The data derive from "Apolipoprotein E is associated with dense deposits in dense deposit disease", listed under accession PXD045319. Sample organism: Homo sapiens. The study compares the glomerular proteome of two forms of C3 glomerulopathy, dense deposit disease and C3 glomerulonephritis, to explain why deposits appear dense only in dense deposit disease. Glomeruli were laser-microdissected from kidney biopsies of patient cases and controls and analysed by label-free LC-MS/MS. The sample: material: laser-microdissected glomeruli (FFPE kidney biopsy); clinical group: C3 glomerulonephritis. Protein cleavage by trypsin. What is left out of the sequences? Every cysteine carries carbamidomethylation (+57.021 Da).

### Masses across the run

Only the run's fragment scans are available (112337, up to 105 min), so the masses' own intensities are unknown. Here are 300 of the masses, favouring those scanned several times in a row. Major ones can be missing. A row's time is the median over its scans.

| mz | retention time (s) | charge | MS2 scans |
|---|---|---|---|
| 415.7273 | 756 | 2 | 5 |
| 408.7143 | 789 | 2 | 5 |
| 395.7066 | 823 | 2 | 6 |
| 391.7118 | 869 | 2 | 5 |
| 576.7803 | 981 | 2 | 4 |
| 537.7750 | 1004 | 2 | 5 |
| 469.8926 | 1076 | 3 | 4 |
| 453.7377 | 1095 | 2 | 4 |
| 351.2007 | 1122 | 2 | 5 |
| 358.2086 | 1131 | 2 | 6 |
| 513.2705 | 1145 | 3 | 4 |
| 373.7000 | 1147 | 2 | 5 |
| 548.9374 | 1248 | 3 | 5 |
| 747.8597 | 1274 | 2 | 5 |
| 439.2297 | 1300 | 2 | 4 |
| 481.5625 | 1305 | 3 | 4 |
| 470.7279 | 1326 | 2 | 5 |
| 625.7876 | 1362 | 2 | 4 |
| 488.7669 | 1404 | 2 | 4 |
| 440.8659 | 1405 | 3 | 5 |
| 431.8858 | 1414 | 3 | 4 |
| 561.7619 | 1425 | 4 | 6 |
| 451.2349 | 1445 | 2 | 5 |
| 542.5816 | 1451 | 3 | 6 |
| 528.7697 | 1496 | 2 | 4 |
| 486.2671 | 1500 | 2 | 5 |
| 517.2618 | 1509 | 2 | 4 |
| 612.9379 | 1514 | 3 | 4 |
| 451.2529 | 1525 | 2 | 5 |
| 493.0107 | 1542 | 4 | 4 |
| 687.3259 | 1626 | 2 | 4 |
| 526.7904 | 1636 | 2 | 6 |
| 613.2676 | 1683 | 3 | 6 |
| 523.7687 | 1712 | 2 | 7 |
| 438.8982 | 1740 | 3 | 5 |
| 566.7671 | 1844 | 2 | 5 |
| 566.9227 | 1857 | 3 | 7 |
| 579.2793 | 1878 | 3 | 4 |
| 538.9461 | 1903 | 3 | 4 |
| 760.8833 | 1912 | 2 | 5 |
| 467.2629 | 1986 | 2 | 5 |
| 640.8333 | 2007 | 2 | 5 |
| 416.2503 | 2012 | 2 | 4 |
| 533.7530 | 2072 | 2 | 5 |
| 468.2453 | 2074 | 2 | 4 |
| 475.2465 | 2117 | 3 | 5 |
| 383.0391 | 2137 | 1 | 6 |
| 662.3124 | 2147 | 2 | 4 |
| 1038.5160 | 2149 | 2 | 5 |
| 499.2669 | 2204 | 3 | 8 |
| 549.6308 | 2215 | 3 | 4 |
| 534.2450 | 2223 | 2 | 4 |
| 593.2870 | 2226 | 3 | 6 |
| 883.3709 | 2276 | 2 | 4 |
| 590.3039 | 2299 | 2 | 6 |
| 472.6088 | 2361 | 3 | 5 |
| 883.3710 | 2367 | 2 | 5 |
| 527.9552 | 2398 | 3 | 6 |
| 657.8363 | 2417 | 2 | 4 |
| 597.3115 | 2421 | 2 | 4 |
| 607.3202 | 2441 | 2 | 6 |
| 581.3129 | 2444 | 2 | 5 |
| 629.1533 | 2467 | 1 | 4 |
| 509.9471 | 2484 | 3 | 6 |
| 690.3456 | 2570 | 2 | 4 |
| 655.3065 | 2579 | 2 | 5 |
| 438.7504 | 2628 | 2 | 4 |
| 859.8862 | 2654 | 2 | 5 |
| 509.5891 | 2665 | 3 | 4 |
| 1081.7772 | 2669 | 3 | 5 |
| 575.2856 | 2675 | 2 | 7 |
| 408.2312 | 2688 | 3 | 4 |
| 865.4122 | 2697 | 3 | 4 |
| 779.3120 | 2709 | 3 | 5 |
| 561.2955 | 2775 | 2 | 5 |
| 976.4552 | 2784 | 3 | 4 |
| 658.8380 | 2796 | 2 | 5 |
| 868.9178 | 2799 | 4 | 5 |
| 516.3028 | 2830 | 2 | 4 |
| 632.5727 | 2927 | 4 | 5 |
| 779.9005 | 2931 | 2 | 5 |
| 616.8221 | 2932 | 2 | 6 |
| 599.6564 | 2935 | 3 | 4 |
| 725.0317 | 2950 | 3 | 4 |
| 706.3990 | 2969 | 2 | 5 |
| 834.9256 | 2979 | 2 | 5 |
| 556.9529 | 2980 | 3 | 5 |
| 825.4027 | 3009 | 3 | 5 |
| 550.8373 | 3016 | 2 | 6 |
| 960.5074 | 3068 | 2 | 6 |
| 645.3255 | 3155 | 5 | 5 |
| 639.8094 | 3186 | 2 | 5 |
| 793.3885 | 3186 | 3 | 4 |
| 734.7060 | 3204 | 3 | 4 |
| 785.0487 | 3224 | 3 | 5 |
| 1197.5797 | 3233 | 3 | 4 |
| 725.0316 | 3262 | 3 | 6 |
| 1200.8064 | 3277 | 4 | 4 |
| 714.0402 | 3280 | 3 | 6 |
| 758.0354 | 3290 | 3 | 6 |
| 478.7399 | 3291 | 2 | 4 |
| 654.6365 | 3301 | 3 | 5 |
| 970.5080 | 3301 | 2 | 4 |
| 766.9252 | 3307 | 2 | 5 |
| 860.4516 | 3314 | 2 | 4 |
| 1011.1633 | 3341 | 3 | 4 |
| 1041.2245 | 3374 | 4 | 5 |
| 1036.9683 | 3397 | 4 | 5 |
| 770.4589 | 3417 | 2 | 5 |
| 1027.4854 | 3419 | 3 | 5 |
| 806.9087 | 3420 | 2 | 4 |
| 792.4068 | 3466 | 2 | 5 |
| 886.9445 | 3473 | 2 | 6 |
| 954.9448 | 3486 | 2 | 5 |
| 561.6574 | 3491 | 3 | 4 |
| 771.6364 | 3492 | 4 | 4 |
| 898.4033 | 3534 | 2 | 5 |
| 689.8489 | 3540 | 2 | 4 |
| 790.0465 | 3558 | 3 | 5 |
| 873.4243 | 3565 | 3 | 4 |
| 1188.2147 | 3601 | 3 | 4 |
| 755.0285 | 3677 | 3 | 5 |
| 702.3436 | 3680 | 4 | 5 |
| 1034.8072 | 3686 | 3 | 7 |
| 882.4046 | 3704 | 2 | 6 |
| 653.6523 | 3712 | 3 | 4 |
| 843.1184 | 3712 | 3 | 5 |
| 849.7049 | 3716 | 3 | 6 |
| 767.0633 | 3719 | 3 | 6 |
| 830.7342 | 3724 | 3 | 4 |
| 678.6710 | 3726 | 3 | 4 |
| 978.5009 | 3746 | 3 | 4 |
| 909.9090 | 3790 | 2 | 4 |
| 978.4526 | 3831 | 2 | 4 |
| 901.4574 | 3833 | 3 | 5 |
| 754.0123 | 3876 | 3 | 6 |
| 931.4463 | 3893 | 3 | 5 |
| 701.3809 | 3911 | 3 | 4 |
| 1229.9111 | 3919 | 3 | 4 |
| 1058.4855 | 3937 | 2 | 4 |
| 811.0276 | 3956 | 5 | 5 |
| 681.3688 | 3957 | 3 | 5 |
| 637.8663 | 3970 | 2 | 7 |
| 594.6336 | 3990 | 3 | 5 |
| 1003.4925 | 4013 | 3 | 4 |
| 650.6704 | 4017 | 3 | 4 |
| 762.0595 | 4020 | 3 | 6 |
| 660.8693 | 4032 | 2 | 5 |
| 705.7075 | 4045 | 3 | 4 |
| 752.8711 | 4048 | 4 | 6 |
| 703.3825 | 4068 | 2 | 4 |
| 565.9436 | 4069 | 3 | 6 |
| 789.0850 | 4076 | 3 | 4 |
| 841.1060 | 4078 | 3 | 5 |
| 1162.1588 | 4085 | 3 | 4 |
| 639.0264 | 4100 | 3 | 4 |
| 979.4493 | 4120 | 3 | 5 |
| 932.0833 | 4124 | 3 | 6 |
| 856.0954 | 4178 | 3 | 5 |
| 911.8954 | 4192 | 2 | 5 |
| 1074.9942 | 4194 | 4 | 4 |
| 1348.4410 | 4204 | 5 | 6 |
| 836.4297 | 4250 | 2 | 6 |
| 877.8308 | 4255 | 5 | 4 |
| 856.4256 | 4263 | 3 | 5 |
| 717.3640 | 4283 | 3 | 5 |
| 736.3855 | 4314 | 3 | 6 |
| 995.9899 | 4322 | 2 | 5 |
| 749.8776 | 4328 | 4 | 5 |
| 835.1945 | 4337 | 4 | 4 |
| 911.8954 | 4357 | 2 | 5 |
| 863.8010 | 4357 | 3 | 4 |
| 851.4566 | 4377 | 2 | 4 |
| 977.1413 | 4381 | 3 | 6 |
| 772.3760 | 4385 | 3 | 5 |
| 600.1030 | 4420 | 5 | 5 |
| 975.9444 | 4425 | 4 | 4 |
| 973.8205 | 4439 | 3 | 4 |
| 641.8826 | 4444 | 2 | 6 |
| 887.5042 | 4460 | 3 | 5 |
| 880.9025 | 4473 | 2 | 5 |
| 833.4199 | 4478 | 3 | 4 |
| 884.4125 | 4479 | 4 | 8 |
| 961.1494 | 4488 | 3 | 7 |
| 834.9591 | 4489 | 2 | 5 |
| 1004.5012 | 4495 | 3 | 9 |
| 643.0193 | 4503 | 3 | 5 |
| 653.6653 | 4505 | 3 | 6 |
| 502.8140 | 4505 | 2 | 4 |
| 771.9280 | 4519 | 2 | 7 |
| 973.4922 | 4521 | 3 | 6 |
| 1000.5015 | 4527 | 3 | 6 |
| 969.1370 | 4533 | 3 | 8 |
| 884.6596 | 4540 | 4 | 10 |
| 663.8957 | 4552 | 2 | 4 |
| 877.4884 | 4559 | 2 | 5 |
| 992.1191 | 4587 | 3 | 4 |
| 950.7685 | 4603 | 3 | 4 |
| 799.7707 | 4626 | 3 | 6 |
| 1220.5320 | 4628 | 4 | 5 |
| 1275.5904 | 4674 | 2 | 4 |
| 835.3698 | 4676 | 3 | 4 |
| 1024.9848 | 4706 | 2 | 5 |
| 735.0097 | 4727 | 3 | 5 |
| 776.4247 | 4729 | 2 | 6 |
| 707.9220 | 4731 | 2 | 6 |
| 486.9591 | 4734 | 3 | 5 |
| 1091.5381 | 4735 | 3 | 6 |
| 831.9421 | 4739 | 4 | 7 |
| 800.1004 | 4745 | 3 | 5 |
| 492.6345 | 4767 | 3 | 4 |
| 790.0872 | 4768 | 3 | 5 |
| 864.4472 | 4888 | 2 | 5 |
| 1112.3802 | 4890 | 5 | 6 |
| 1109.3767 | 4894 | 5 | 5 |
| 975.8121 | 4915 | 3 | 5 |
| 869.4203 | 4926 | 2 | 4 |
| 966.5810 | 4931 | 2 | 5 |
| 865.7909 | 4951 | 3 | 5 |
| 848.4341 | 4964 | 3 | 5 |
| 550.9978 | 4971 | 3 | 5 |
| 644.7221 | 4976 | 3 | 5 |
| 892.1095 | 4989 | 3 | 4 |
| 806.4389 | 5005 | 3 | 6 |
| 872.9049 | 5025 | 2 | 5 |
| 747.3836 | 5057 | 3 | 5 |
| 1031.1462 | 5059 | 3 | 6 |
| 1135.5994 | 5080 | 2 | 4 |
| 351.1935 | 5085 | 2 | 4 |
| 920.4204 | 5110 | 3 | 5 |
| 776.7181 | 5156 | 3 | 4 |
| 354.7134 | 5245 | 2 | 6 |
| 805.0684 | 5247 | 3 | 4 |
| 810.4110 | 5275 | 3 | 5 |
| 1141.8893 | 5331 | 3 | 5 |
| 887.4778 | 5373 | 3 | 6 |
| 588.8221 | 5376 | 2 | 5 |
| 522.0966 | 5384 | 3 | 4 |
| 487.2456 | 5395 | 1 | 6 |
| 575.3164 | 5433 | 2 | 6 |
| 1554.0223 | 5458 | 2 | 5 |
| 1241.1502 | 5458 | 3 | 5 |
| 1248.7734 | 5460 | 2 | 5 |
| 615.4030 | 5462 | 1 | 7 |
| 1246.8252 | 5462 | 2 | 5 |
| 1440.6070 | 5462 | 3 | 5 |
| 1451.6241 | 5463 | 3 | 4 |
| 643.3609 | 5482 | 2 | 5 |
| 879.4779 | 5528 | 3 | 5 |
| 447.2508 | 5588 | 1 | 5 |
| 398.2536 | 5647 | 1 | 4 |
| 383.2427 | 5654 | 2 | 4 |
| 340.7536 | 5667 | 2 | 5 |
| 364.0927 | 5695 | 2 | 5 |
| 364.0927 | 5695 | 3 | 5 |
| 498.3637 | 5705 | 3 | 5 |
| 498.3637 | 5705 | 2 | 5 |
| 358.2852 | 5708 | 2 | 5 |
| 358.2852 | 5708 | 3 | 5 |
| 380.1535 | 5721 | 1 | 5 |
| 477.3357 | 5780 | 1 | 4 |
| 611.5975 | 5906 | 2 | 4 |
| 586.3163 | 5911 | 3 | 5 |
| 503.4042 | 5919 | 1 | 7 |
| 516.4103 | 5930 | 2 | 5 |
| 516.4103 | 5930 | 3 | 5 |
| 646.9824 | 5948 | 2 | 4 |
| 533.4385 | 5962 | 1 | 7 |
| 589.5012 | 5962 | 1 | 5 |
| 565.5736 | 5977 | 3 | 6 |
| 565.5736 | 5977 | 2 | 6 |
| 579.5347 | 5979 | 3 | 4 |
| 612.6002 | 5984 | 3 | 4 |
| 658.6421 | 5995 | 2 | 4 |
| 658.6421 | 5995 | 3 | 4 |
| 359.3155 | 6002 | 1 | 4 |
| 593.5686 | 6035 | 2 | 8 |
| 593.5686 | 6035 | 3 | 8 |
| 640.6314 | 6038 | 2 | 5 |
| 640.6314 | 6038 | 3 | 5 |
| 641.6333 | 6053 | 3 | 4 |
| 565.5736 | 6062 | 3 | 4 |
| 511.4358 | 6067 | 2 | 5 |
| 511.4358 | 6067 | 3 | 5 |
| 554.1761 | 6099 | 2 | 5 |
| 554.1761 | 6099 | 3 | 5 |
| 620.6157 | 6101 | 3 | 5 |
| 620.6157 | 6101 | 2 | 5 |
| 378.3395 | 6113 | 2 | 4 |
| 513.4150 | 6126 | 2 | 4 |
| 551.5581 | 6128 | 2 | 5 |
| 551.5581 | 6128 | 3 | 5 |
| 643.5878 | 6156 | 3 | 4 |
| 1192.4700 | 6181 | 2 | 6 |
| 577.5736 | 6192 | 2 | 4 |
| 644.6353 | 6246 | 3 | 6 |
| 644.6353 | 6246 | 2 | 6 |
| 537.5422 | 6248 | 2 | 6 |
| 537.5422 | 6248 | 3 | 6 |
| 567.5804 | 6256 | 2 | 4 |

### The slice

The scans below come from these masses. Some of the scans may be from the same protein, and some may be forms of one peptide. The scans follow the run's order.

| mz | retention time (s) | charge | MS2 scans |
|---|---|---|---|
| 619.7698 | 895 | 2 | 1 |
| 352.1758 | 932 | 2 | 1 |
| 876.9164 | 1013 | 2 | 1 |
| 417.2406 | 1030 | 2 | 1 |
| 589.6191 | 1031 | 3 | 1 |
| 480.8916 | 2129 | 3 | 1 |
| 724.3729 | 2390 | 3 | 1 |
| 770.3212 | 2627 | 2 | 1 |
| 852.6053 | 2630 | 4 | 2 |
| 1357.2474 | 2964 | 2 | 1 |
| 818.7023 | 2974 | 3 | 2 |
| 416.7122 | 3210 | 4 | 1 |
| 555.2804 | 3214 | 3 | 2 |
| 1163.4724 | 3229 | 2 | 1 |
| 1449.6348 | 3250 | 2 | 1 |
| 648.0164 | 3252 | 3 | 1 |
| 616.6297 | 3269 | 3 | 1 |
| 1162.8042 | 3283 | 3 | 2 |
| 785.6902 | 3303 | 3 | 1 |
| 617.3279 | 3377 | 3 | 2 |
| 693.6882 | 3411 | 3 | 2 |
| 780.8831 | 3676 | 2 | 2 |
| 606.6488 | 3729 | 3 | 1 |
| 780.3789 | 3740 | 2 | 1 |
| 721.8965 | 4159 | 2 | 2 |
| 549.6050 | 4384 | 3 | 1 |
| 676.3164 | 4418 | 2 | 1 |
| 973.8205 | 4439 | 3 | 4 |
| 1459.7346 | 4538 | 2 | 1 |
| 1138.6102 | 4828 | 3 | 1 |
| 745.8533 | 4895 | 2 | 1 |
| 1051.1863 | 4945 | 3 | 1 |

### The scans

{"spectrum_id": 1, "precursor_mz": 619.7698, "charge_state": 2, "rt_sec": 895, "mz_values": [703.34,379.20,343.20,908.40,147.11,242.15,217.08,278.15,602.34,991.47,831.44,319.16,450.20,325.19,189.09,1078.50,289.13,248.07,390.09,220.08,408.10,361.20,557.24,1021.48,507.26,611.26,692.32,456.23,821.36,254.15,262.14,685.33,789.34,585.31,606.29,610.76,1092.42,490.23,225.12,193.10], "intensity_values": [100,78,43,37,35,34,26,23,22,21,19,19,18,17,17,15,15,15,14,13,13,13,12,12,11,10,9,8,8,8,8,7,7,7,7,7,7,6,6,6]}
Best hit: CSCKPGVMGDK - 99%
Fragment matches: 147.11 y(1)+ | 262.14 y(2)+ | 319.16 y(3)+ | 450.20 y(4)+ | 606.29 y(6)+ | 703.34 y(7)+ | 831.44 y(8)+ | 991.47 y(9)+ | 1078.50 y(10)+ | 248.07 b(2)+ | 408.10 b(3)+ | 789.34 b(7)+ | 1092.42 b(10)+ | 685.33 y(7)-H2O+ | 390.09 b(3)-H2O+ | 220.08 a(2)+ | 610.76 p-H2O++ | 611.26 p-NH3++ | 254.15 int PGV | 289.13 int CK | 557.24 int PGVMGD

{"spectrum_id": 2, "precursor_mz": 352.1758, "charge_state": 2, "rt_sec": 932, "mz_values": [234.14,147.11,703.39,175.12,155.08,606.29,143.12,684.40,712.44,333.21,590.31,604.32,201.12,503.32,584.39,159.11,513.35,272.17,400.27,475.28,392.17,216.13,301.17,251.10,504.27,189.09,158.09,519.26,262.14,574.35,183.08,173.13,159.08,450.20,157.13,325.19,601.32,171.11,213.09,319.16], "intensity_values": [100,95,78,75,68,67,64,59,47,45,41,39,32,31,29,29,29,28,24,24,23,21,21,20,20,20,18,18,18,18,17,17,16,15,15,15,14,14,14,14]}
Compared with scan 1, the neutral mass is about 535.19 Da lighter. Shared peaks include that scan's y(1)+, y(2)+, y(3)+, y(4)+ and y(6)+.
Best hit: PGVMGDK - 99%
Fragment matches: 147.11 y(1)+ | 262.14 y(2)+ | 319.16 y(3)+ | 450.20 y(4)+ | 606.29 y(6)+ | 155.08 b(2)+

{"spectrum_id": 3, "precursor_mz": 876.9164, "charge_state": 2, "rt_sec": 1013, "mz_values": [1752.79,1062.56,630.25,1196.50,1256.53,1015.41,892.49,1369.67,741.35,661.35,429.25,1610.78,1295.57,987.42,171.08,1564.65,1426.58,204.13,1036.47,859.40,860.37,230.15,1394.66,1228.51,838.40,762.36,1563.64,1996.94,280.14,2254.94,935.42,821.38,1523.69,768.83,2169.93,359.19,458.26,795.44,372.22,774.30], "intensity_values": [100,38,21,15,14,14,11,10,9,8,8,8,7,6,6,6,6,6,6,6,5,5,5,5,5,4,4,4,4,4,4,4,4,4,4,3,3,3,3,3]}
Best hit: TKEVVCTNCPTGTTGK - 99%
Fragment matches: 204.13 y(2)+ | 661.35 y(7)+ | 821.38 y(8)+ | 935.42 y(9)+ | 1036.47 y(10)+ | 1196.50 y(11)+ | 1295.57 y(12)+ | 1394.66 y(13)+ | 1523.69 y(14)+ | 230.15 b(2)+ | 359.19 b(3)+ | 458.26 b(4)+

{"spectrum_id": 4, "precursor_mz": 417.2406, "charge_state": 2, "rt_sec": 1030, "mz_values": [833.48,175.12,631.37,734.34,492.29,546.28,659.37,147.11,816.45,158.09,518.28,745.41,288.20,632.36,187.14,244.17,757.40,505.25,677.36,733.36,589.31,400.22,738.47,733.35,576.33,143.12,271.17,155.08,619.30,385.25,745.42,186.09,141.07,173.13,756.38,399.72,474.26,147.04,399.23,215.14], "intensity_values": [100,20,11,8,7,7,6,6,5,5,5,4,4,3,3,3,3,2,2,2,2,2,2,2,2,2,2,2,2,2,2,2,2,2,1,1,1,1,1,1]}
Best hit: ANRGFIR - 99%
Fragment matches: 175.12 y(1)+ | 288.20 y(2)+ | 492.29 y(4)+ | 186.09 b(2)+ | 546.28 b(5)+ | 659.37 b(6)+ | 271.17 y(2)-NH3+ | 631.37 y(5)-NH3+ | 745.41 y(6)-NH3+ | 158.09 a(2)+ | 518.28 a(5)+ | 833.48 p+

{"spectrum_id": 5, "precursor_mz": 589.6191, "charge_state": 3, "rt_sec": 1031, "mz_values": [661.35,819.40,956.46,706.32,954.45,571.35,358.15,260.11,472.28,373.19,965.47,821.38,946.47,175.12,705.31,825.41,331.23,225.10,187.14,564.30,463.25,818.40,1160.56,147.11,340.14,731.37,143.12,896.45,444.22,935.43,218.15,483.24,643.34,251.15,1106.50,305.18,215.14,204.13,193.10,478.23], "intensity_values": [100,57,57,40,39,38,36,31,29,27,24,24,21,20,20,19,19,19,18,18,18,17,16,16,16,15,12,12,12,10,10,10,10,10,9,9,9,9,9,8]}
Compared with scan 3, this peptide measures about 14.02 Da heavier. The peaks in common include that scan's y(2)+, y(7)+, y(8)+ and y(9)+. Moved by the same mass: scan 3's b(4)+ to 472.28.
Best hit: TK(me)EVVCTNCPTGTTGK - 75%; or TKE(me)VVCTNCPTGTTGK - 10%
Fragment matches, assuming the first: 147.11 y(1)+ | 204.13 y(2)+ | 305.18 y(3)+ | 463.25 y(5)+ | 564.30 y(6)+ | 661.35 y(7)+ | 821.38 y(8)+ | 935.43 y(9)+ | 472.28 b(4)+ | 571.35 b(5)+ | 731.37 b(6)+ | 946.47 b(8)+ | 1106.50 b(9)+ | 643.34 y(7)-H2O+

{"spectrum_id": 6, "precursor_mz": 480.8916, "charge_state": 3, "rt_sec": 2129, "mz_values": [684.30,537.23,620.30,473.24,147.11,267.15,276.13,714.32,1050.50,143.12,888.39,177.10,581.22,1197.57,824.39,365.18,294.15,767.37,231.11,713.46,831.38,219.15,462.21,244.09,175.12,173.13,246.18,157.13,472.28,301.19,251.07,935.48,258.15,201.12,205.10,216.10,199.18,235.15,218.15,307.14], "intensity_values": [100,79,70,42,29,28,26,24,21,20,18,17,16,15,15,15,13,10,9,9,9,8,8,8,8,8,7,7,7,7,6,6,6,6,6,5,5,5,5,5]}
Best hit: NEFDK(me)LVCNCK - 85%
Fragment matches: 147.11 y(1)+ | 307.14 y(2)+ | 581.22 y(4)+ | 935.48 y(7)+ | 1050.50 y(8)+ | 1197.57 y(9)+ | 244.09 b(2)+ | 216.10 a(2)+

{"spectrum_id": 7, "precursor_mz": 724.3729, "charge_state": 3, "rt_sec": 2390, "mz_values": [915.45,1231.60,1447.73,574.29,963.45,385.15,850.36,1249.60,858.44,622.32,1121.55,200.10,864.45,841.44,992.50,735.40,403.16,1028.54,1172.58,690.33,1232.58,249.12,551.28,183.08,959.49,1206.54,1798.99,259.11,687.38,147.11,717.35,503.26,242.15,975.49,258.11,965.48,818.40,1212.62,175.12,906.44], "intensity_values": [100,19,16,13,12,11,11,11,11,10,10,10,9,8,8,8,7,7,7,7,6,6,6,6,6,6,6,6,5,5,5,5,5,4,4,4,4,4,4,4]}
Best hit: LQNIRN(deam)TIEETGNLAEQAR - 50%; or LQN(deam)IRNTIEETGNLAEQAR - 35%
Fragment matches, assuming the first: 175.12 y(1)+ | 503.26 y(4)+ | 574.29 y(5)+ | 687.38 y(6)+ | 858.44 y(8)+ | 959.49 y(9)+ | 965.48 y(17)++ | 242.15 b(2)+ | 1212.62 b(10)+

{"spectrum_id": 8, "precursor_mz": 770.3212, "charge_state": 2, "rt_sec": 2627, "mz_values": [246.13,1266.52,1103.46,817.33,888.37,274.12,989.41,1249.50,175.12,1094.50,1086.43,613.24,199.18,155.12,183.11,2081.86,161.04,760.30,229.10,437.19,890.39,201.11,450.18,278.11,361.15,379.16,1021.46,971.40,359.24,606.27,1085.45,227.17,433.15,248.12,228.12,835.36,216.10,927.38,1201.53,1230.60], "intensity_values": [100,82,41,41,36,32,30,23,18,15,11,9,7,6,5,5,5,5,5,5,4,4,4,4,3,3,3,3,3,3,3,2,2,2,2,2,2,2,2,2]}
Best hit: CIYNTAGFYCDR - 99%
Fragment matches: 175.12 y(1)+ | 450.18 y(3)+ | 613.24 y(4)+ | 760.30 y(5)+ | 817.33 y(6)+ | 888.37 y(7)+ | 989.41 y(8)+ | 1103.46 y(9)+ | 1266.52 y(10)+ | 274.12 b(2)+ | 437.19 b(3)+ | 433.15 y(3)-NH3+ | 971.40 y(8)-H2O+ | 1085.45 y(9)-H2O+ | 1086.43 y(9)-NH3+ | 1249.50 y(10)-NH3+ | 246.13 a(2)+ | 216.10 int NT | 278.11 int YN | 361.15 int YNT-H2O | 379.16 int YNT

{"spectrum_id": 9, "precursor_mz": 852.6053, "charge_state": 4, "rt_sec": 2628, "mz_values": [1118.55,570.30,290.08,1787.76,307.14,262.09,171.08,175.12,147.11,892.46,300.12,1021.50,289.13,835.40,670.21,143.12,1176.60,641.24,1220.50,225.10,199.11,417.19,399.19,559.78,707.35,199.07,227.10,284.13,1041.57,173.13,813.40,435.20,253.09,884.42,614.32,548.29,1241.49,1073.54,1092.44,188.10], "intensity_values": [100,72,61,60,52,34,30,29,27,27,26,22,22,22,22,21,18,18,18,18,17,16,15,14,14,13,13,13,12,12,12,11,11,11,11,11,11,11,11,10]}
Best hit: CEVN(deam)HFGFGPEGCKPCDCHPEGSLSLQCK - 85%
Fragment matches: 147.11 y(1)+ | 307.14 y(2)+ | 435.20 y(3)+ | 548.29 y(4)+ | 892.46 y(8)+ | 1021.50 y(9)+ | 1118.55 y(10)+ | 559.78 y(10)++ | 1787.76 y(15)+ | 290.08 b(2)+ | 641.24 b(5)+ | 289.13 y(2)-H2O+ | 417.19 y(3)-H2O+ | 262.09 a(2)+ | 199.11 int PE-CO | 225.10 int N(deam)H-CO | 227.10 int PE | 253.09 int N(deam)H | 284.13 int GPE | 670.21 int PCDCH

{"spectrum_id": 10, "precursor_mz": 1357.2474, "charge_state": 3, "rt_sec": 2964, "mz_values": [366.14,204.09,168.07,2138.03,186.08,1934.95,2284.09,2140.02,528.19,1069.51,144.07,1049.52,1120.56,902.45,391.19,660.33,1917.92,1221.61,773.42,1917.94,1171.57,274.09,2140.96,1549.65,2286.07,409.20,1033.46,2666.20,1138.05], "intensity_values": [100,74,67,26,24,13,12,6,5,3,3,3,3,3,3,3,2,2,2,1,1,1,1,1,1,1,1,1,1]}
Best hit: TLAGEN(HexNAc5Hex6Fuc1)QTAFEIEELNR isolated at M+1 - 90%
Fragment matches: 660.33 y(5)+ | 773.42 y(6)+ | 1049.52 y(8)+ | 1120.56 y(9)+ | 1221.61 y(10)+ | 144.07 oxonium HexNAc fragment | 168.07 oxonium HexNAc-2H2O | 186.08 oxonium HexNAc-H2O | 204.09 oxonium HexNAc | 366.14 oxonium HexHexNAc | 528.19 oxonium Hex2HexNAc | 1069.51 Y1++ | 1934.95 Y0+ | 2138.03 Y1+ | 2284.09 Y1+Fuc+

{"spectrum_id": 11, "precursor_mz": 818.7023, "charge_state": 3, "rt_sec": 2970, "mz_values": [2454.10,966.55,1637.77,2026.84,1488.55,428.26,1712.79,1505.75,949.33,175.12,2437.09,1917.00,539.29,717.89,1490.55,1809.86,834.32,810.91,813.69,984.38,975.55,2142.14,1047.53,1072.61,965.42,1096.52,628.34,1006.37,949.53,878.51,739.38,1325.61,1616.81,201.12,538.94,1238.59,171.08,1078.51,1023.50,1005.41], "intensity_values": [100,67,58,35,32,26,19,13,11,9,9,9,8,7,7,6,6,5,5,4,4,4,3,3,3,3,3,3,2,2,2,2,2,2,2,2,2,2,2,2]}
Best hit: RCELCDDGYFGDPLGRN(deam)GPVR - 90%
Fragment matches: 175.12 y(1)+ | 428.26 y(4)+ | 966.55 y(9)+ | 1505.75 y(14)+ | 834.32 b(6)+ | 1006.37 b(8)+ | 1488.55 b(12)+ | 2026.84 b(17)+ | 739.38 y(7)-NH3+ | 949.53 y(9)-NH3+ | 1005.41 b(17)-NH3++ | 2454.10 p+ | 539.29 int PLGRN(deam)

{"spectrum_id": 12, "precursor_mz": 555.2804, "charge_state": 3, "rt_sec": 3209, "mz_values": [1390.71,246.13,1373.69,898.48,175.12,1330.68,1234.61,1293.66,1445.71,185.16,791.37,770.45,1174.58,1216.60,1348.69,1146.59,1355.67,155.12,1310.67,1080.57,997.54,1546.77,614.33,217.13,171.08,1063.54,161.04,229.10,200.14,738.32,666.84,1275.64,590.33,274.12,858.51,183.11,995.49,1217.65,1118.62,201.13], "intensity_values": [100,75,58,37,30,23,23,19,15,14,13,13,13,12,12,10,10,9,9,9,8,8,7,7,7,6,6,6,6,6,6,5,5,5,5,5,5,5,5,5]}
Best hit: CLPFFNDRPWRR - 90%
Fragment matches: 175.12 y(1)+ | 770.45 y(5)+ | 1146.59 y(8)+ | 1293.66 y(9)+ | 1390.71 y(10)+ | 274.12 b(2)+ | 1275.64 y(9)-H2O+ | 1373.69 y(10)-NH3+ | 246.13 a(2)+

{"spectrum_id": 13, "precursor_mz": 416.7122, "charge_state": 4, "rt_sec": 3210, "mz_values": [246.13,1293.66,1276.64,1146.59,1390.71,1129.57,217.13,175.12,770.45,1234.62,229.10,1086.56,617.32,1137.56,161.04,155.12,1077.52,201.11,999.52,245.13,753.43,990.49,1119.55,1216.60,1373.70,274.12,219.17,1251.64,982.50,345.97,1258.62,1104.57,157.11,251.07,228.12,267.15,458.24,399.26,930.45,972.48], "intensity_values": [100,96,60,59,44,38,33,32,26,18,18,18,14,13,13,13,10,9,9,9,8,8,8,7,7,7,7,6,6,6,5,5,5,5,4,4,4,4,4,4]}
The same neutral mass as scan 12, at another charge and at about the same time. The peaks in common include scan 12's b(2)+, y(1)+, y(5)+, y(8)+, y(9)+ and y(10)+.
Best hit: CLPFFNDRPWRR - 99%
Fragment matches: 175.12 y(1)+ | 770.45 y(5)+ | 999.52 y(7)+ | 1146.59 y(8)+ | 1293.66 y(9)+ | 1390.71 y(10)+ | 274.12 b(2)+ | 157.11 y(1)-H2O+ | 753.43 y(5)-NH3+ | 982.50 y(7)-NH3+ | 1129.57 y(8)-NH3+ | 1276.64 y(9)-NH3+ | 1373.70 y(10)-NH3+ | 246.13 a(2)+ | 217.13 int PF-CO | 245.13 int PF

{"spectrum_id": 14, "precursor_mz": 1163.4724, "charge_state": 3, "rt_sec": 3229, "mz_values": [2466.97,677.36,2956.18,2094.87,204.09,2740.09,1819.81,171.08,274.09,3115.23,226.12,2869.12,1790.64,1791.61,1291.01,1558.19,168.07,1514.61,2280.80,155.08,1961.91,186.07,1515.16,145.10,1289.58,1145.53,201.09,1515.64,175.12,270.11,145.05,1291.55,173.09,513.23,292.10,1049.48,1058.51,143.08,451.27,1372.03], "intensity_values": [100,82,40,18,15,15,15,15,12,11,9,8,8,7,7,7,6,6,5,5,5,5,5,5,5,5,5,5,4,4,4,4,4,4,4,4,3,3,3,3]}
Best hit: ATAESASECLPCDCN(deam)GRSQECYFDPELYR isolated at M+2 - 90%
Fragment matches: 175.12 y(1)+ | 451.27 y(3)+ | 677.36 y(5)+ | 1819.81 y(14)+ | 2094.87 y(16)+ | 2466.97 y(19)+ | 2740.09 y(21)+ | 2869.12 y(22)+ | 2956.18 y(23)+ | 173.09 b(2)+ | 155.08 b(2)-H2O+ | 226.12 b(3)-H2O+ | 513.23 b(6)-H2O+ | 145.10 a(2)+ | 201.09 int AE

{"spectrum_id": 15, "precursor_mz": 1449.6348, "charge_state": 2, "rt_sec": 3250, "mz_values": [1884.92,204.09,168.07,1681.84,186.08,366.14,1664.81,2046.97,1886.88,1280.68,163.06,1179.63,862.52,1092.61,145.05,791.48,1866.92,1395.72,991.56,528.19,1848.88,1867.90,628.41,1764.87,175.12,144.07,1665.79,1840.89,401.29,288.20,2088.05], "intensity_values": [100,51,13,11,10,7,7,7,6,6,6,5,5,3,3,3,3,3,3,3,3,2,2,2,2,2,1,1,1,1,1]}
Best hit: TAN(HexNAc2Hex5)DTSTEAYNLLLR - 90%
Fragment matches: 175.12 y(1)+ | 288.20 y(2)+ | 401.29 y(3)+ | 628.41 y(5)+ | 791.48 y(6)+ | 862.52 y(7)+ | 991.56 y(8)+ | 1092.61 y(9)+ | 1179.63 y(10)+ | 1280.68 y(11)+ | 1395.72 y(12)+ | 144.07 oxonium HexNAc fragment | 168.07 oxonium HexNAc-2H2O | 186.08 oxonium HexNAc-H2O | 204.09 oxonium HexNAc | 366.14 oxonium HexHexNAc | 528.19 oxonium Hex2HexNAc | 1681.84 Y0+ | 1884.92 Y1+

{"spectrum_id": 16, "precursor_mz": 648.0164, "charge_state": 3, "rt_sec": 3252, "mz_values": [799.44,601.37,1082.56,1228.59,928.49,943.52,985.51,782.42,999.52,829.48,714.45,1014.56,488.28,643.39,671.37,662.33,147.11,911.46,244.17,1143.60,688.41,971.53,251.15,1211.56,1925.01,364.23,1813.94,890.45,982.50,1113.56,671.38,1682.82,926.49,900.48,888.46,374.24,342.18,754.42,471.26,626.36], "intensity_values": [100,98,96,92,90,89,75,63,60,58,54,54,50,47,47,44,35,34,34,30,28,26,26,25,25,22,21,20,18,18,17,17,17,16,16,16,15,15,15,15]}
Best hit: KGRDTLQEANDILNNLK - 99%
Fragment matches: 147.11 y(1)+ | 374.24 y(3)+ | 488.28 y(4)+ | 601.37 y(5)+ | 714.45 y(6)+ | 829.48 y(7)+ | 943.52 y(8)+ | 1014.56 y(9)+ | 1143.60 y(10)+ | 1813.94 y(16)+ | 671.38 b(6)+ | 799.44 b(7)+ | 928.49 b(8)+ | 999.52 b(9)+ | 1113.56 b(10)+ | 1228.59 b(11)+ | 471.26 y(4)-NH3+ | 926.49 y(8)-NH3+ | 782.42 b(7)-NH3+ | 911.46 b(8)-NH3+ | 982.50 b(9)-NH3+ | 1211.56 b(11)-NH3+ | 643.39 a(6)+ | 900.48 a(8)+ | 971.53 a(9)+ | 342.18 int LNN

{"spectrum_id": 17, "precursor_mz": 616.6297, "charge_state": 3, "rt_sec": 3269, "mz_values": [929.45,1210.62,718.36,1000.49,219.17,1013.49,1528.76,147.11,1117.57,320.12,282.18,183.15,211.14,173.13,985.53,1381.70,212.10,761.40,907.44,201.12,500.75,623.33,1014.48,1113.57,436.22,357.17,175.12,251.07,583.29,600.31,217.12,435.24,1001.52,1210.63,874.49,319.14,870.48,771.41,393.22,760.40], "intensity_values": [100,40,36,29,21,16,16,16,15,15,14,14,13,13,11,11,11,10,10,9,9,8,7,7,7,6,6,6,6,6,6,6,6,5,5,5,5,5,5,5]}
Best hit: DGFFGNPLAPNPADKCK - 99%
Fragment matches: 147.11 y(1)+ | 435.24 y(3)+ | 718.36 y(6)+ | 929.45 y(8)+ | 1000.49 y(9)+ | 500.75 y(9)++ | 1113.57 y(10)+ | 1210.62 y(11)+ | 1381.70 y(13)+ | 1528.76 y(14)+ | 320.12 b(3)+ | 183.15 int PL-CO | 211.14 int PL | 212.10 int NP | 282.18 int PLA | 319.14 int FGN

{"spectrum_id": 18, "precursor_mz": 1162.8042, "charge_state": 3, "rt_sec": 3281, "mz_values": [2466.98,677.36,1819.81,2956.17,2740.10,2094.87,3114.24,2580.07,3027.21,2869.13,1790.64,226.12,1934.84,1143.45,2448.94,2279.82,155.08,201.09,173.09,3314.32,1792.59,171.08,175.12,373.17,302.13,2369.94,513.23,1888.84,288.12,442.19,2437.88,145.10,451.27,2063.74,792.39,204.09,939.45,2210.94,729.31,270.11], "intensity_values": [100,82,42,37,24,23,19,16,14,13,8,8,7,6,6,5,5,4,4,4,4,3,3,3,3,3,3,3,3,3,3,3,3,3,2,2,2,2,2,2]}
Best hit: ATAESASECLPCDCN(deam)GRSQECYFDPELYR - 90%
Fragment matches: 175.12 y(1)+ | 451.27 y(3)+ | 677.36 y(5)+ | 792.39 y(6)+ | 939.45 y(7)+ | 1819.81 y(14)+ | 1934.84 y(15)+ | 2094.87 y(16)+ | 2369.94 y(18)+ | 2466.98 y(19)+ | 2580.07 y(20)+ | 2740.10 y(21)+ | 2869.13 y(22)+ | 2956.17 y(23)+ | 3027.21 y(24)+ | 3114.24 y(25)+ | 3314.32 y(27)+ | 173.09 b(2)+ | 373.17 b(4)+ | 155.08 b(2)-H2O+ | 226.12 b(3)-H2O+ | 442.19 b(5)-H2O+ | 513.23 b(6)-H2O+ | 729.31 b(8)-H2O+ | 145.10 a(2)+ | 201.09 int AE | 270.11 int AES-H2O | 288.12 int AES | 302.13 int TAE

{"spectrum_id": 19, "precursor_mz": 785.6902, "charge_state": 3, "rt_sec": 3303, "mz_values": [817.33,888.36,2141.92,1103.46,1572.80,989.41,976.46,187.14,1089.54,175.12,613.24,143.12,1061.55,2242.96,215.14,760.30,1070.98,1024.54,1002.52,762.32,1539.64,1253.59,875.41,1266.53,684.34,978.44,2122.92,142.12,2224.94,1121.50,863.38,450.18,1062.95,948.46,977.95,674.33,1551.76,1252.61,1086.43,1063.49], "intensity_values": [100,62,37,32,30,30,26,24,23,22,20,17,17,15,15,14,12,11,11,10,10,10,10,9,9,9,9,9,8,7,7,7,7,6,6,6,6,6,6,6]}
Compared with scan 8, the neutral mass is about 815.42 Da heavier. The peaks in common include scan 8's y(3)+, y(4)+, y(5)+, y(6)+, y(7)+, y(8)+, y(9)+ and y(10)+. Moved by the same mass: that scan's b(2)+ to 1089.54 (b(9)+ here), b(3)+ to 1252.61 (b(10)+ here).
Best hit: LTGECLK(me)CIYNTAGFYCDR - 90%
Fragment matches: 175.12 y(1)+ | 450.18 y(3)+ | 613.24 y(4)+ | 760.30 y(5)+ | 817.33 y(6)+ | 888.36 y(7)+ | 989.41 y(8)+ | 1103.46 y(9)+ | 1266.53 y(10)+ | 1539.64 y(12)+ | 977.95 y(15)++ | 1070.98 y(17)++ | 1121.50 y(18)++ | 215.14 b(2)+ | 674.33 b(6)+ | 976.46 b(8)+ | 1089.54 b(9)+ | 1252.61 b(10)+ | 1086.43 y(9)-NH3+ | 2122.92 y(17)-H2O+ | 2224.94 y(18)-NH3+ | 187.14 a(2)+ | 948.46 a(8)+ | 1061.55 a(9)+ | 978.44 y(15)++ isotope

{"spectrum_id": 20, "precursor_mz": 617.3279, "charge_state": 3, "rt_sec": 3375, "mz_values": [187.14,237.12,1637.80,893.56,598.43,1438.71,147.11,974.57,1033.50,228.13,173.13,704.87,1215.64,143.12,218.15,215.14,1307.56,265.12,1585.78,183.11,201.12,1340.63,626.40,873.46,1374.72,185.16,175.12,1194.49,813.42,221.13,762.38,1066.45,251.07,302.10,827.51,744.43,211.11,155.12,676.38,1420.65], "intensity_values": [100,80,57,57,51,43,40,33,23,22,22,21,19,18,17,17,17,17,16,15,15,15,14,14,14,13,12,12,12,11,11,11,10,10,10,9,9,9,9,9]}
Best hit: LNTFGDEVFNDPK(me)VLK - 35%
Fragment matches: 147.11 y(1)+ | 598.43 y(5)+ | 974.57 y(8)+ | 1374.72 y(12)+ | 228.13 b(2)+ | 211.11 b(2)-NH3+

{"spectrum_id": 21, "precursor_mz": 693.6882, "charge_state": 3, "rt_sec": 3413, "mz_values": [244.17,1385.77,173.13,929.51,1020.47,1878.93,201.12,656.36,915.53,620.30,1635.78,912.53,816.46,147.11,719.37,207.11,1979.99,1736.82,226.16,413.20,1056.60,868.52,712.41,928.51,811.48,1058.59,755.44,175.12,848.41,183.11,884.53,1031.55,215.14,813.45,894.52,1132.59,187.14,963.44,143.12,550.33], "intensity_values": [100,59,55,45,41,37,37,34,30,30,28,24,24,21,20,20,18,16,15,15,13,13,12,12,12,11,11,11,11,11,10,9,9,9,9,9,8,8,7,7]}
Best hit: VTLNRLNTFGDEVFNDPK - 99%
Fragment matches: 147.11 y(1)+ | 244.17 y(2)+ | 620.30 y(5)+ | 719.37 y(6)+ | 848.41 y(7)+ | 963.44 y(8)+ | 1020.47 y(9)+ | 1878.93 y(16)+ | 1979.99 y(17)+ | 201.12 b(2)+ | 811.48 b(7)+ | 912.53 b(8)+ | 226.16 y(2)-H2O+ | 183.11 b(2)-H2O+ | 894.52 b(8)-H2O+ | 173.13 a(2)+ | 884.53 a(8)+ | 187.14 int TL-CO | 215.14 int TL

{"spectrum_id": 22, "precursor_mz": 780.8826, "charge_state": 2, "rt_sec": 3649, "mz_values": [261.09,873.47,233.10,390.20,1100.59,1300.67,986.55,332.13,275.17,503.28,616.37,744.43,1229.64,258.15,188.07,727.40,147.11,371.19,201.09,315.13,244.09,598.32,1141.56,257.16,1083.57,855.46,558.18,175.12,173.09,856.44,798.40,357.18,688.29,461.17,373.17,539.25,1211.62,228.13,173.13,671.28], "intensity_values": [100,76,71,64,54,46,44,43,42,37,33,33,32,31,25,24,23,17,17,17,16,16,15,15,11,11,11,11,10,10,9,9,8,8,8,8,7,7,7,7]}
Best hit: MEAENLEQLIDQK - 99%
Fragment matches: 147.11 y(1)+ | 275.17 y(2)+ | 390.20 y(3)+ | 503.28 y(4)+ | 616.37 y(5)+ | 744.43 y(6)+ | 873.47 y(7)+ | 986.55 y(8)+ | 1100.59 y(9)+ | 1229.64 y(10)+ | 1300.67 y(11)+ | 261.09 b(2)+ | 332.13 b(3)+ | 461.17 b(4)+ | 688.29 b(6)+ | 257.16 y(2)-H2O+ | 258.15 y(2)-NH3+ | 373.17 y(3)-NH3+ | 727.40 y(6)-NH3+ | 855.46 y(7)-H2O+ | 856.44 y(7)-NH3+ | 1083.57 y(9)-NH3+ | 1211.62 y(10)-H2O+ | 558.18 b(5)-NH3+ | 233.10 a(2)+ | 173.09 int EA-CO | 201.09 int EA | 228.13 int NL | 244.09 int EN | 315.13 int AEN | 357.18 int ENL | 371.19 int LEQ

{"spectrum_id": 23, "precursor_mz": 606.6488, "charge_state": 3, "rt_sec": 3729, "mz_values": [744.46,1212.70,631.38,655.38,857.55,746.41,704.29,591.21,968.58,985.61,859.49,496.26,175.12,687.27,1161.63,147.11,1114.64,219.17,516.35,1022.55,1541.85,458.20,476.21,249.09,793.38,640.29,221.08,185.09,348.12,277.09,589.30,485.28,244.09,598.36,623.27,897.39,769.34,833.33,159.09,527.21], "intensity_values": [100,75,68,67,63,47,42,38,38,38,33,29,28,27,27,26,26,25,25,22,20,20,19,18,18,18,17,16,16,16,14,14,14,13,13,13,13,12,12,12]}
Best hit: M(ox)EAENLEQLIDQKLK - 99%
Fragment matches: 147.11 y(1)+ | 516.35 y(4)+ | 631.38 y(5)+ | 744.46 y(6)+ | 857.55 y(7)+ | 985.61 y(8)+ | 1114.64 y(9)+ | 1541.85 y(13)+ | 277.09 b(2)+ | 348.12 b(3)+ | 591.21 b(5)+ | 704.29 b(6)+ | 833.33 b(7)+ | 968.58 y(8)-NH3+ | 640.29 b(6)-CH4SO+ | 687.27 b(6)-NH3+ | 769.34 b(7)-CH4SO+ | 897.39 b(8)-CH4SO+ | 249.09 a(2)+ | 244.09 int EN | 485.28 int IDQK

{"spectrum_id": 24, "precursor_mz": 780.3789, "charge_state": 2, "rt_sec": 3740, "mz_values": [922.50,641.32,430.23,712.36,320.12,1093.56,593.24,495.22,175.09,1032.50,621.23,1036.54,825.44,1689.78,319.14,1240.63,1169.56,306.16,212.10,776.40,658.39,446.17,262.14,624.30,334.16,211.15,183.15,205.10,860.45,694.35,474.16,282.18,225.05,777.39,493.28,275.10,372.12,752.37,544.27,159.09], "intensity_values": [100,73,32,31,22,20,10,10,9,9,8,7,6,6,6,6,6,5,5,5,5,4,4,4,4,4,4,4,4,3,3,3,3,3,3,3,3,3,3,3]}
Against scan 17, this peptide measures about 288.12 Da lighter. Shared peaks include scan 17's b(3)+. Moved by the same mass: that scan's y(6)+ to 430.23 (y(4)+ here), y(8)+ to 641.32 (y(6)+ here), y(9)+ to 712.36 (y(7)+ here), y(10)+ to 825.44 (y(8)+ here), y(11)+ to 922.50 (y(9)+ here).
Best hit: DGFFGNPLAPNPADK - 99%
Fragment matches: 262.14 y(2)+ | 430.23 y(4)+ | 544.27 y(5)+ | 641.32 y(6)+ | 712.36 y(7)+ | 825.44 y(8)+ | 922.50 y(9)+ | 1036.54 y(10)+ | 1093.56 y(11)+ | 1240.63 y(12)+ | 320.12 b(3)+ | 624.30 y(6)-NH3+ | 621.23 b(6)-NH3+ | 183.15 int PL-CO | 205.10 int GF | 211.15 int PL | 212.10 int NP | 282.18 int PLA | 319.14 int FGN | 493.28 int PLAPN | 495.22 int PNPAD

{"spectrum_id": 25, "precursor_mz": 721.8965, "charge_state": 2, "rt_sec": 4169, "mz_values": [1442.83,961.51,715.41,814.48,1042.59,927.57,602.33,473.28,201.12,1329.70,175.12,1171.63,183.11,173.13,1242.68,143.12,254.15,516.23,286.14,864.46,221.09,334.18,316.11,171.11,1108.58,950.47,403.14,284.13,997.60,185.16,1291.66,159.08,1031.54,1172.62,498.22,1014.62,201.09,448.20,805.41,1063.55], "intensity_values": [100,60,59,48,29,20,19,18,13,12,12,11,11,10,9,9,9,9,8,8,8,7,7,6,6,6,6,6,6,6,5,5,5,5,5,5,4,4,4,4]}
Best hit: LSAEDLVLEGAGLR - 99%
Fragment matches: 175.12 y(1)+ | 473.28 y(5)+ | 602.33 y(6)+ | 715.41 y(7)+ | 814.48 y(8)+ | 927.57 y(9)+ | 1042.59 y(10)+ | 1171.63 y(11)+ | 1242.68 y(12)+ | 1329.70 y(13)+ | 201.12 b(2)+ | 516.23 b(5)+ | 183.11 b(2)-H2O+ | 254.15 b(3)-H2O+ | 498.22 b(5)-H2O+ | 173.13 a(2)+ | 143.12 int GL-CO | 159.08 int SA | 171.11 int GL | 201.09 int AE | 316.11 int AED | 403.14 int SAED
Further peaks fit a co-eluting peptide: YGLFPANYVELR, 2+, precursor 721.38. Ions: 221.09 b(2)+ | 334.18 b(3)+ | 864.46 y(7)+ | 961.51 y(8)+ | 1108.58 y(9)+

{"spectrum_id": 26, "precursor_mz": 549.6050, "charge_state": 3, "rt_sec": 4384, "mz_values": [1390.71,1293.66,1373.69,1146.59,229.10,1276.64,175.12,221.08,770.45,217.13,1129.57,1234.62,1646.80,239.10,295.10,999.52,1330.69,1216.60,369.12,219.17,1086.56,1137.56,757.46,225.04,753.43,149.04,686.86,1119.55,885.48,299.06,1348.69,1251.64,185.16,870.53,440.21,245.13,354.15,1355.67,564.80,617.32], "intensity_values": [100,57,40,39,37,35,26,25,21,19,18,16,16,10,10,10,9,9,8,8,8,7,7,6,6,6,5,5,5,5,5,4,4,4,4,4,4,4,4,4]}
Best hit: no confident match

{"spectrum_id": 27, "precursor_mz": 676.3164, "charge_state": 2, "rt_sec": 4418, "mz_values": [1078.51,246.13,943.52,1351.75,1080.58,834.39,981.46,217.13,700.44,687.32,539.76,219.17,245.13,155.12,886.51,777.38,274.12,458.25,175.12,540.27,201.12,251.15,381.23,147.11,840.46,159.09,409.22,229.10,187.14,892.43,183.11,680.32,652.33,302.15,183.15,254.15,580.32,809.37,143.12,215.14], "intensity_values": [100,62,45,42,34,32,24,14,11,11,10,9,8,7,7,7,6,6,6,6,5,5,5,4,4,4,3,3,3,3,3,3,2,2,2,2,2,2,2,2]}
Against scan 12, this peptide measures about 312.20 Da lighter. Shared peaks include scan 12's b(2)+. Shifted by that mass: scan 12's y(5)+ to 458.25 (y(3)+ here), y(8)+ to 834.39 (y(6)+ here), y(9)+ to 981.46 (y(7)+ here), y(10)+ to 1078.51 (y(8)+ here).
Best hit: CLPFFNDRPW - 99%
Fragment matches: 302.15 y(2)+ | 458.25 y(3)+ | 687.32 y(5)+ | 834.39 y(6)+ | 981.46 y(7)+ | 1078.51 y(8)+ | 539.76 y(8)++ | 274.12 b(2)+ | 246.13 a(2)+ | 217.13 int PF-CO | 245.13 int PF | 159.09 Imm-W

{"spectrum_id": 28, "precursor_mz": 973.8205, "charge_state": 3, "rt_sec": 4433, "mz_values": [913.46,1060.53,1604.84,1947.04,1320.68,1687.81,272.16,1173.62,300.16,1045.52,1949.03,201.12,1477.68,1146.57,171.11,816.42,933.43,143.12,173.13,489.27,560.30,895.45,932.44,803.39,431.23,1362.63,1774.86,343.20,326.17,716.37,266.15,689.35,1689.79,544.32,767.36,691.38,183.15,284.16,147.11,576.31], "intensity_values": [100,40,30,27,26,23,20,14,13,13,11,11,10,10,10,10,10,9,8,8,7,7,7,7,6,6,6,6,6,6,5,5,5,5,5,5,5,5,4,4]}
Best hit: AVEIYASVAQLSPLDSETLENEAN(deam)NIK - 50%; or AVEIYASVAQLSPLDSETLENEANN(deam)IK - 45%
Fragment matches, assuming the first: 147.11 y(1)+ | 489.27 y(4)+ | 560.30 y(5)+ | 689.35 y(6)+ | 803.39 y(7)+ | 932.44 y(8)+ | 1045.52 y(9)+ | 1146.57 y(10)+ | 1362.63 y(12)+ | 1477.68 y(13)+ | 1687.81 y(15)+ | 1774.86 y(16)+ | 171.11 b(2)+ | 300.16 b(3)+ | 576.31 b(5)+ | 716.37 b(7)-H2O+ | 143.12 a(2)+ | 272.16 a(3)+ | 326.17 int PLD

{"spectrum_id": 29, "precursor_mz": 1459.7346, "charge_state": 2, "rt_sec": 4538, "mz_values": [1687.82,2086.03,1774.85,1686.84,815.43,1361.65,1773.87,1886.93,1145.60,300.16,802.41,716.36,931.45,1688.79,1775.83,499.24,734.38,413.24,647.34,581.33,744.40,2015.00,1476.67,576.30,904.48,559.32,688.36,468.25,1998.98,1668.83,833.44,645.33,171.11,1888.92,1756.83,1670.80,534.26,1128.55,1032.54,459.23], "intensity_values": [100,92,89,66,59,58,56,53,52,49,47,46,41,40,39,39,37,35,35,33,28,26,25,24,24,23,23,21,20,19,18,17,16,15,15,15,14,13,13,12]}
Best hit: AVEIYASVAQLSPLDSETLENEANNIK - 99%
Fragment matches: 559.32 y(5)+ | 688.36 y(6)+ | 802.41 y(7)+ | 931.45 y(8)+ | 1145.60 y(10)+ | 1361.65 y(12)+ | 1476.67 y(13)+ | 1686.84 y(15)+ | 1886.93 y(17)+ | 2015.00 y(18)+ | 2086.03 y(19)+ | 171.11 b(2)+ | 300.16 b(3)+ | 413.24 b(4)+ | 576.30 b(5)+ | 647.34 b(6)+ | 734.38 b(7)+ | 833.44 b(8)+ | 904.48 b(9)+ | 1032.54 b(10)+ | 1773.87 b(17)+ | 1128.55 y(10)-NH3+ | 1668.83 y(15)-H2O+ | 716.36 b(7)-H2O+ | 815.43 b(8)-H2O+ | 1756.83 b(17)-NH3+

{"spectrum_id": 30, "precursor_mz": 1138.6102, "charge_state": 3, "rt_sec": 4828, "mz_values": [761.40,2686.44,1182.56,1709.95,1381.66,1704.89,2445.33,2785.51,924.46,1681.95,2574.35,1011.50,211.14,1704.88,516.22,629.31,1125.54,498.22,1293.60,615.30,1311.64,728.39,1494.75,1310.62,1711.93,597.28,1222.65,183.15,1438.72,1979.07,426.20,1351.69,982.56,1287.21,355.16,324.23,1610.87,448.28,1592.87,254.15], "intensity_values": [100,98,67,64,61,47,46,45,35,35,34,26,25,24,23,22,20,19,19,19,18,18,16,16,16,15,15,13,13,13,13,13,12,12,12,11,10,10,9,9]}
Against scan 25, the neutral mass is about 1971.03 Da heavier. Recurring here: scan 25's b(5)+. Shifted by that mass: that scan's y(7)+ to 2686.44 (y(26)+ here), y(8)+ to 2785.51 (y(27)+ here).
Best hit: LSAEDLVLEGAGLRVSVPLIAQGNSYPSETTVK - 90%
Fragment matches: 448.28 y(4)+ | 761.40 y(7)+ | 924.46 y(8)+ | 1011.50 y(9)+ | 1125.54 y(10)+ | 1182.56 y(11)+ | 1310.62 y(12)+ | 1381.66 y(13)+ | 1494.75 y(14)+ | 1704.88 y(16)+ | 1222.65 y(24)++ | 2686.44 y(26)+ | 2785.51 y(27)+ | 516.22 b(5)+ | 629.31 b(6)+ | 728.39 b(7)+ | 1610.87 b(16)+ | 1709.95 b(17)+ | 1293.60 y(12)-NH3+ | 254.15 b(3)-H2O+ | 498.22 b(5)-H2O+ | 1592.87 b(16)-H2O+ | 1681.95 a(17)+ | 183.15 int PL-CO | 211.14 int PL | 324.23 int PLI | 615.30 int PSETTV

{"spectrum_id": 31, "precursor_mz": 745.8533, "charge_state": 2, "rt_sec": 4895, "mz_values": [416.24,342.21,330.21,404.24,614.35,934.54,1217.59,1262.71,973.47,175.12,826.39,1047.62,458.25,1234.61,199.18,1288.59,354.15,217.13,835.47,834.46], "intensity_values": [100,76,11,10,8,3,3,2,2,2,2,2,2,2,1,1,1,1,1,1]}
Best hit: not identified

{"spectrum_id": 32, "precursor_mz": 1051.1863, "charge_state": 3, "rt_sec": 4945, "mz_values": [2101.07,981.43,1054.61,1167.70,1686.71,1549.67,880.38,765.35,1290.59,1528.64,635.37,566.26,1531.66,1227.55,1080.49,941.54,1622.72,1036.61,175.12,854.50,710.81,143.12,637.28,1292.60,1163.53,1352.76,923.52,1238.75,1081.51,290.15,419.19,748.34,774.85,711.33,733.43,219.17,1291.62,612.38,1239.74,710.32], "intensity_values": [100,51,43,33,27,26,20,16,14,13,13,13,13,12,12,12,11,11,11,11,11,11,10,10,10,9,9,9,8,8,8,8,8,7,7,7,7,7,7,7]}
Best hit: VK(me)LQELESLIANLGTGDEM(ox)VTDQAFEDR - 75%; or VKLQE(me)LESLIANLGTGDEM(ox)VTDQAFEDR - 10%
Fragment matches, assuming the first: 175.12 y(1)+ | 290.15 y(2)+ | 419.19 y(3)+ | 566.26 y(4)+ | 637.28 y(5)+ | 765.35 y(6)+ | 880.38 y(7)+ | 981.43 y(8)+ | 1080.49 y(9)+ | 1227.55 y(10)+ | 1528.64 y(13)+ | 1686.71 y(15)+ | 612.38 b(5)+ | 854.50 b(7)+ | 941.54 b(8)+ | 1054.61 b(9)+ | 1167.70 b(10)+ | 1238.75 b(11)+ | 1352.76 b(12)+ | 733.43 b(13)++ | 748.34 y(6)-NH3+ | 1163.53 y(10)-CH4SO+ | 923.52 b(8)-H2O+ | 1036.61 b(9)-H2O+

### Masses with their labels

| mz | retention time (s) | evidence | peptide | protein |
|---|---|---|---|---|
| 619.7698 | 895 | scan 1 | CSCKPGVMGDK | LAMC1 |
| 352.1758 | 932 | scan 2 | PGVMGDK | LAMC1 |
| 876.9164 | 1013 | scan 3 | TKEVVCTNCPTGTTGK | LAMC1 |
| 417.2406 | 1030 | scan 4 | ANRGFIR | LAMC1 |
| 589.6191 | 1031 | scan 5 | TK(me)EVVCTNCPTGTTGK (site uncertain) | LAMC1 |
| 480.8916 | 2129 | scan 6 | NEFDK(me)LVCNCK | LAMC1 |
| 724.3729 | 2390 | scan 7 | LQNIRN(deam)TIEETGNLAEQAR (site uncertain) | LAMC1 |
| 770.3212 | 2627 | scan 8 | CIYNTAGFYCDR | LAMC1 |
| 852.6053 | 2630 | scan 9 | CEVN(deam)HFGFGPEGCKPCDCHPEGSLSLQCK | LAMC1 |
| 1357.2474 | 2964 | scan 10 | TLAGEN(HexNAc5Hex6Fuc1)QTAFEIEELNR isolated at M+1 | LAMC1 |
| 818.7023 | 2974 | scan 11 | RCELCDDGYFGDPLGRN(deam)GPVR | LAMC1 |
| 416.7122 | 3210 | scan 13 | CLPFFNDRPWRR | LAMC1 |
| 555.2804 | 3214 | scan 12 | CLPFFNDRPWRR | LAMC1 |
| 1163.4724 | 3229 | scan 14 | ATAESASECLPCDCN(deam)GRSQECYFDPELYR isolated at M+2 | LAMC1 |
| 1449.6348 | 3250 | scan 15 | TAN(HexNAc2Hex5)DTSTEAYNLLLR | LAMC1 |
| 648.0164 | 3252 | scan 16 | KGRDTLQEANDILNNLK | LAMC1 |
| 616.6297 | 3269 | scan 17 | DGFFGNPLAPNPADKCK | LAMC1 |
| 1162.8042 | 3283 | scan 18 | ATAESASECLPCDCN(deam)GRSQECYFDPELYR | LAMC1 |
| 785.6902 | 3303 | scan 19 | LTGECLK(me)CIYNTAGFYCDR | LAMC1 |
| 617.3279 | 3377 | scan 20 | LNTFGDEVFNDPK(me)VLK (only a guess) | LAMC1, if the peptide is right |
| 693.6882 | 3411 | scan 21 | VTLNRLNTFGDEVFNDPK | LAMC1 |
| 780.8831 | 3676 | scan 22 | MEAENLEQLIDQK | LAMC1 |
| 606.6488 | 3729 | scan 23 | M(ox)EAENLEQLIDQKLK | LAMC1 |
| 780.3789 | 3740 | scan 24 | DGFFGNPLAPNPADK | LAMC1 |
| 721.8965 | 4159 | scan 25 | LSAEDLVLEGAGLR | LAMC1 |
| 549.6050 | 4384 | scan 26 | unknown | - |
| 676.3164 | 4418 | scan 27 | CLPFFNDRPW | LAMC1 |
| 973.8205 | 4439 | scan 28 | AVEIYASVAQLSPLDSETLENEAN(deam)NIK (site uncertain) | LAMC1 |
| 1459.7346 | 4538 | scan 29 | AVEIYASVAQLSPLDSETLENEANNIK | LAMC1 |
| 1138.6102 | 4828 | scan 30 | LSAEDLVLEGAGLRVSVPLIAQGNSYPSETTVK | LAMC1 |
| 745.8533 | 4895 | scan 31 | unknown | - |
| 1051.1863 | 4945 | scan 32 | VK(me)LQELESLIANLGTGDEM(ox)VTDQAFEDR (site uncertain) | LAMC1 |

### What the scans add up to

- Scans 1, 2, 3, 4, 5, 6, 7, 8, 9, 10, 11, 12, 13, 14, 15, 16, 17, 18, 19, 21, 22, 23, 24, 25, 27, 28, 29, 30 and 32: 25 peptides of Laminin subunit gamma-1 (LAMC1, P11047). These scans cover residues 189-195, 251-268, 298-308, 319-359, 416-426, 590-622, 787-823, 845-863, 866-882, 968-996, 1047-1074, 1117-1135, 1203-1234, 1264-1305 and 1355-1371 of its 1609 residues. Scan 20 may belong here too.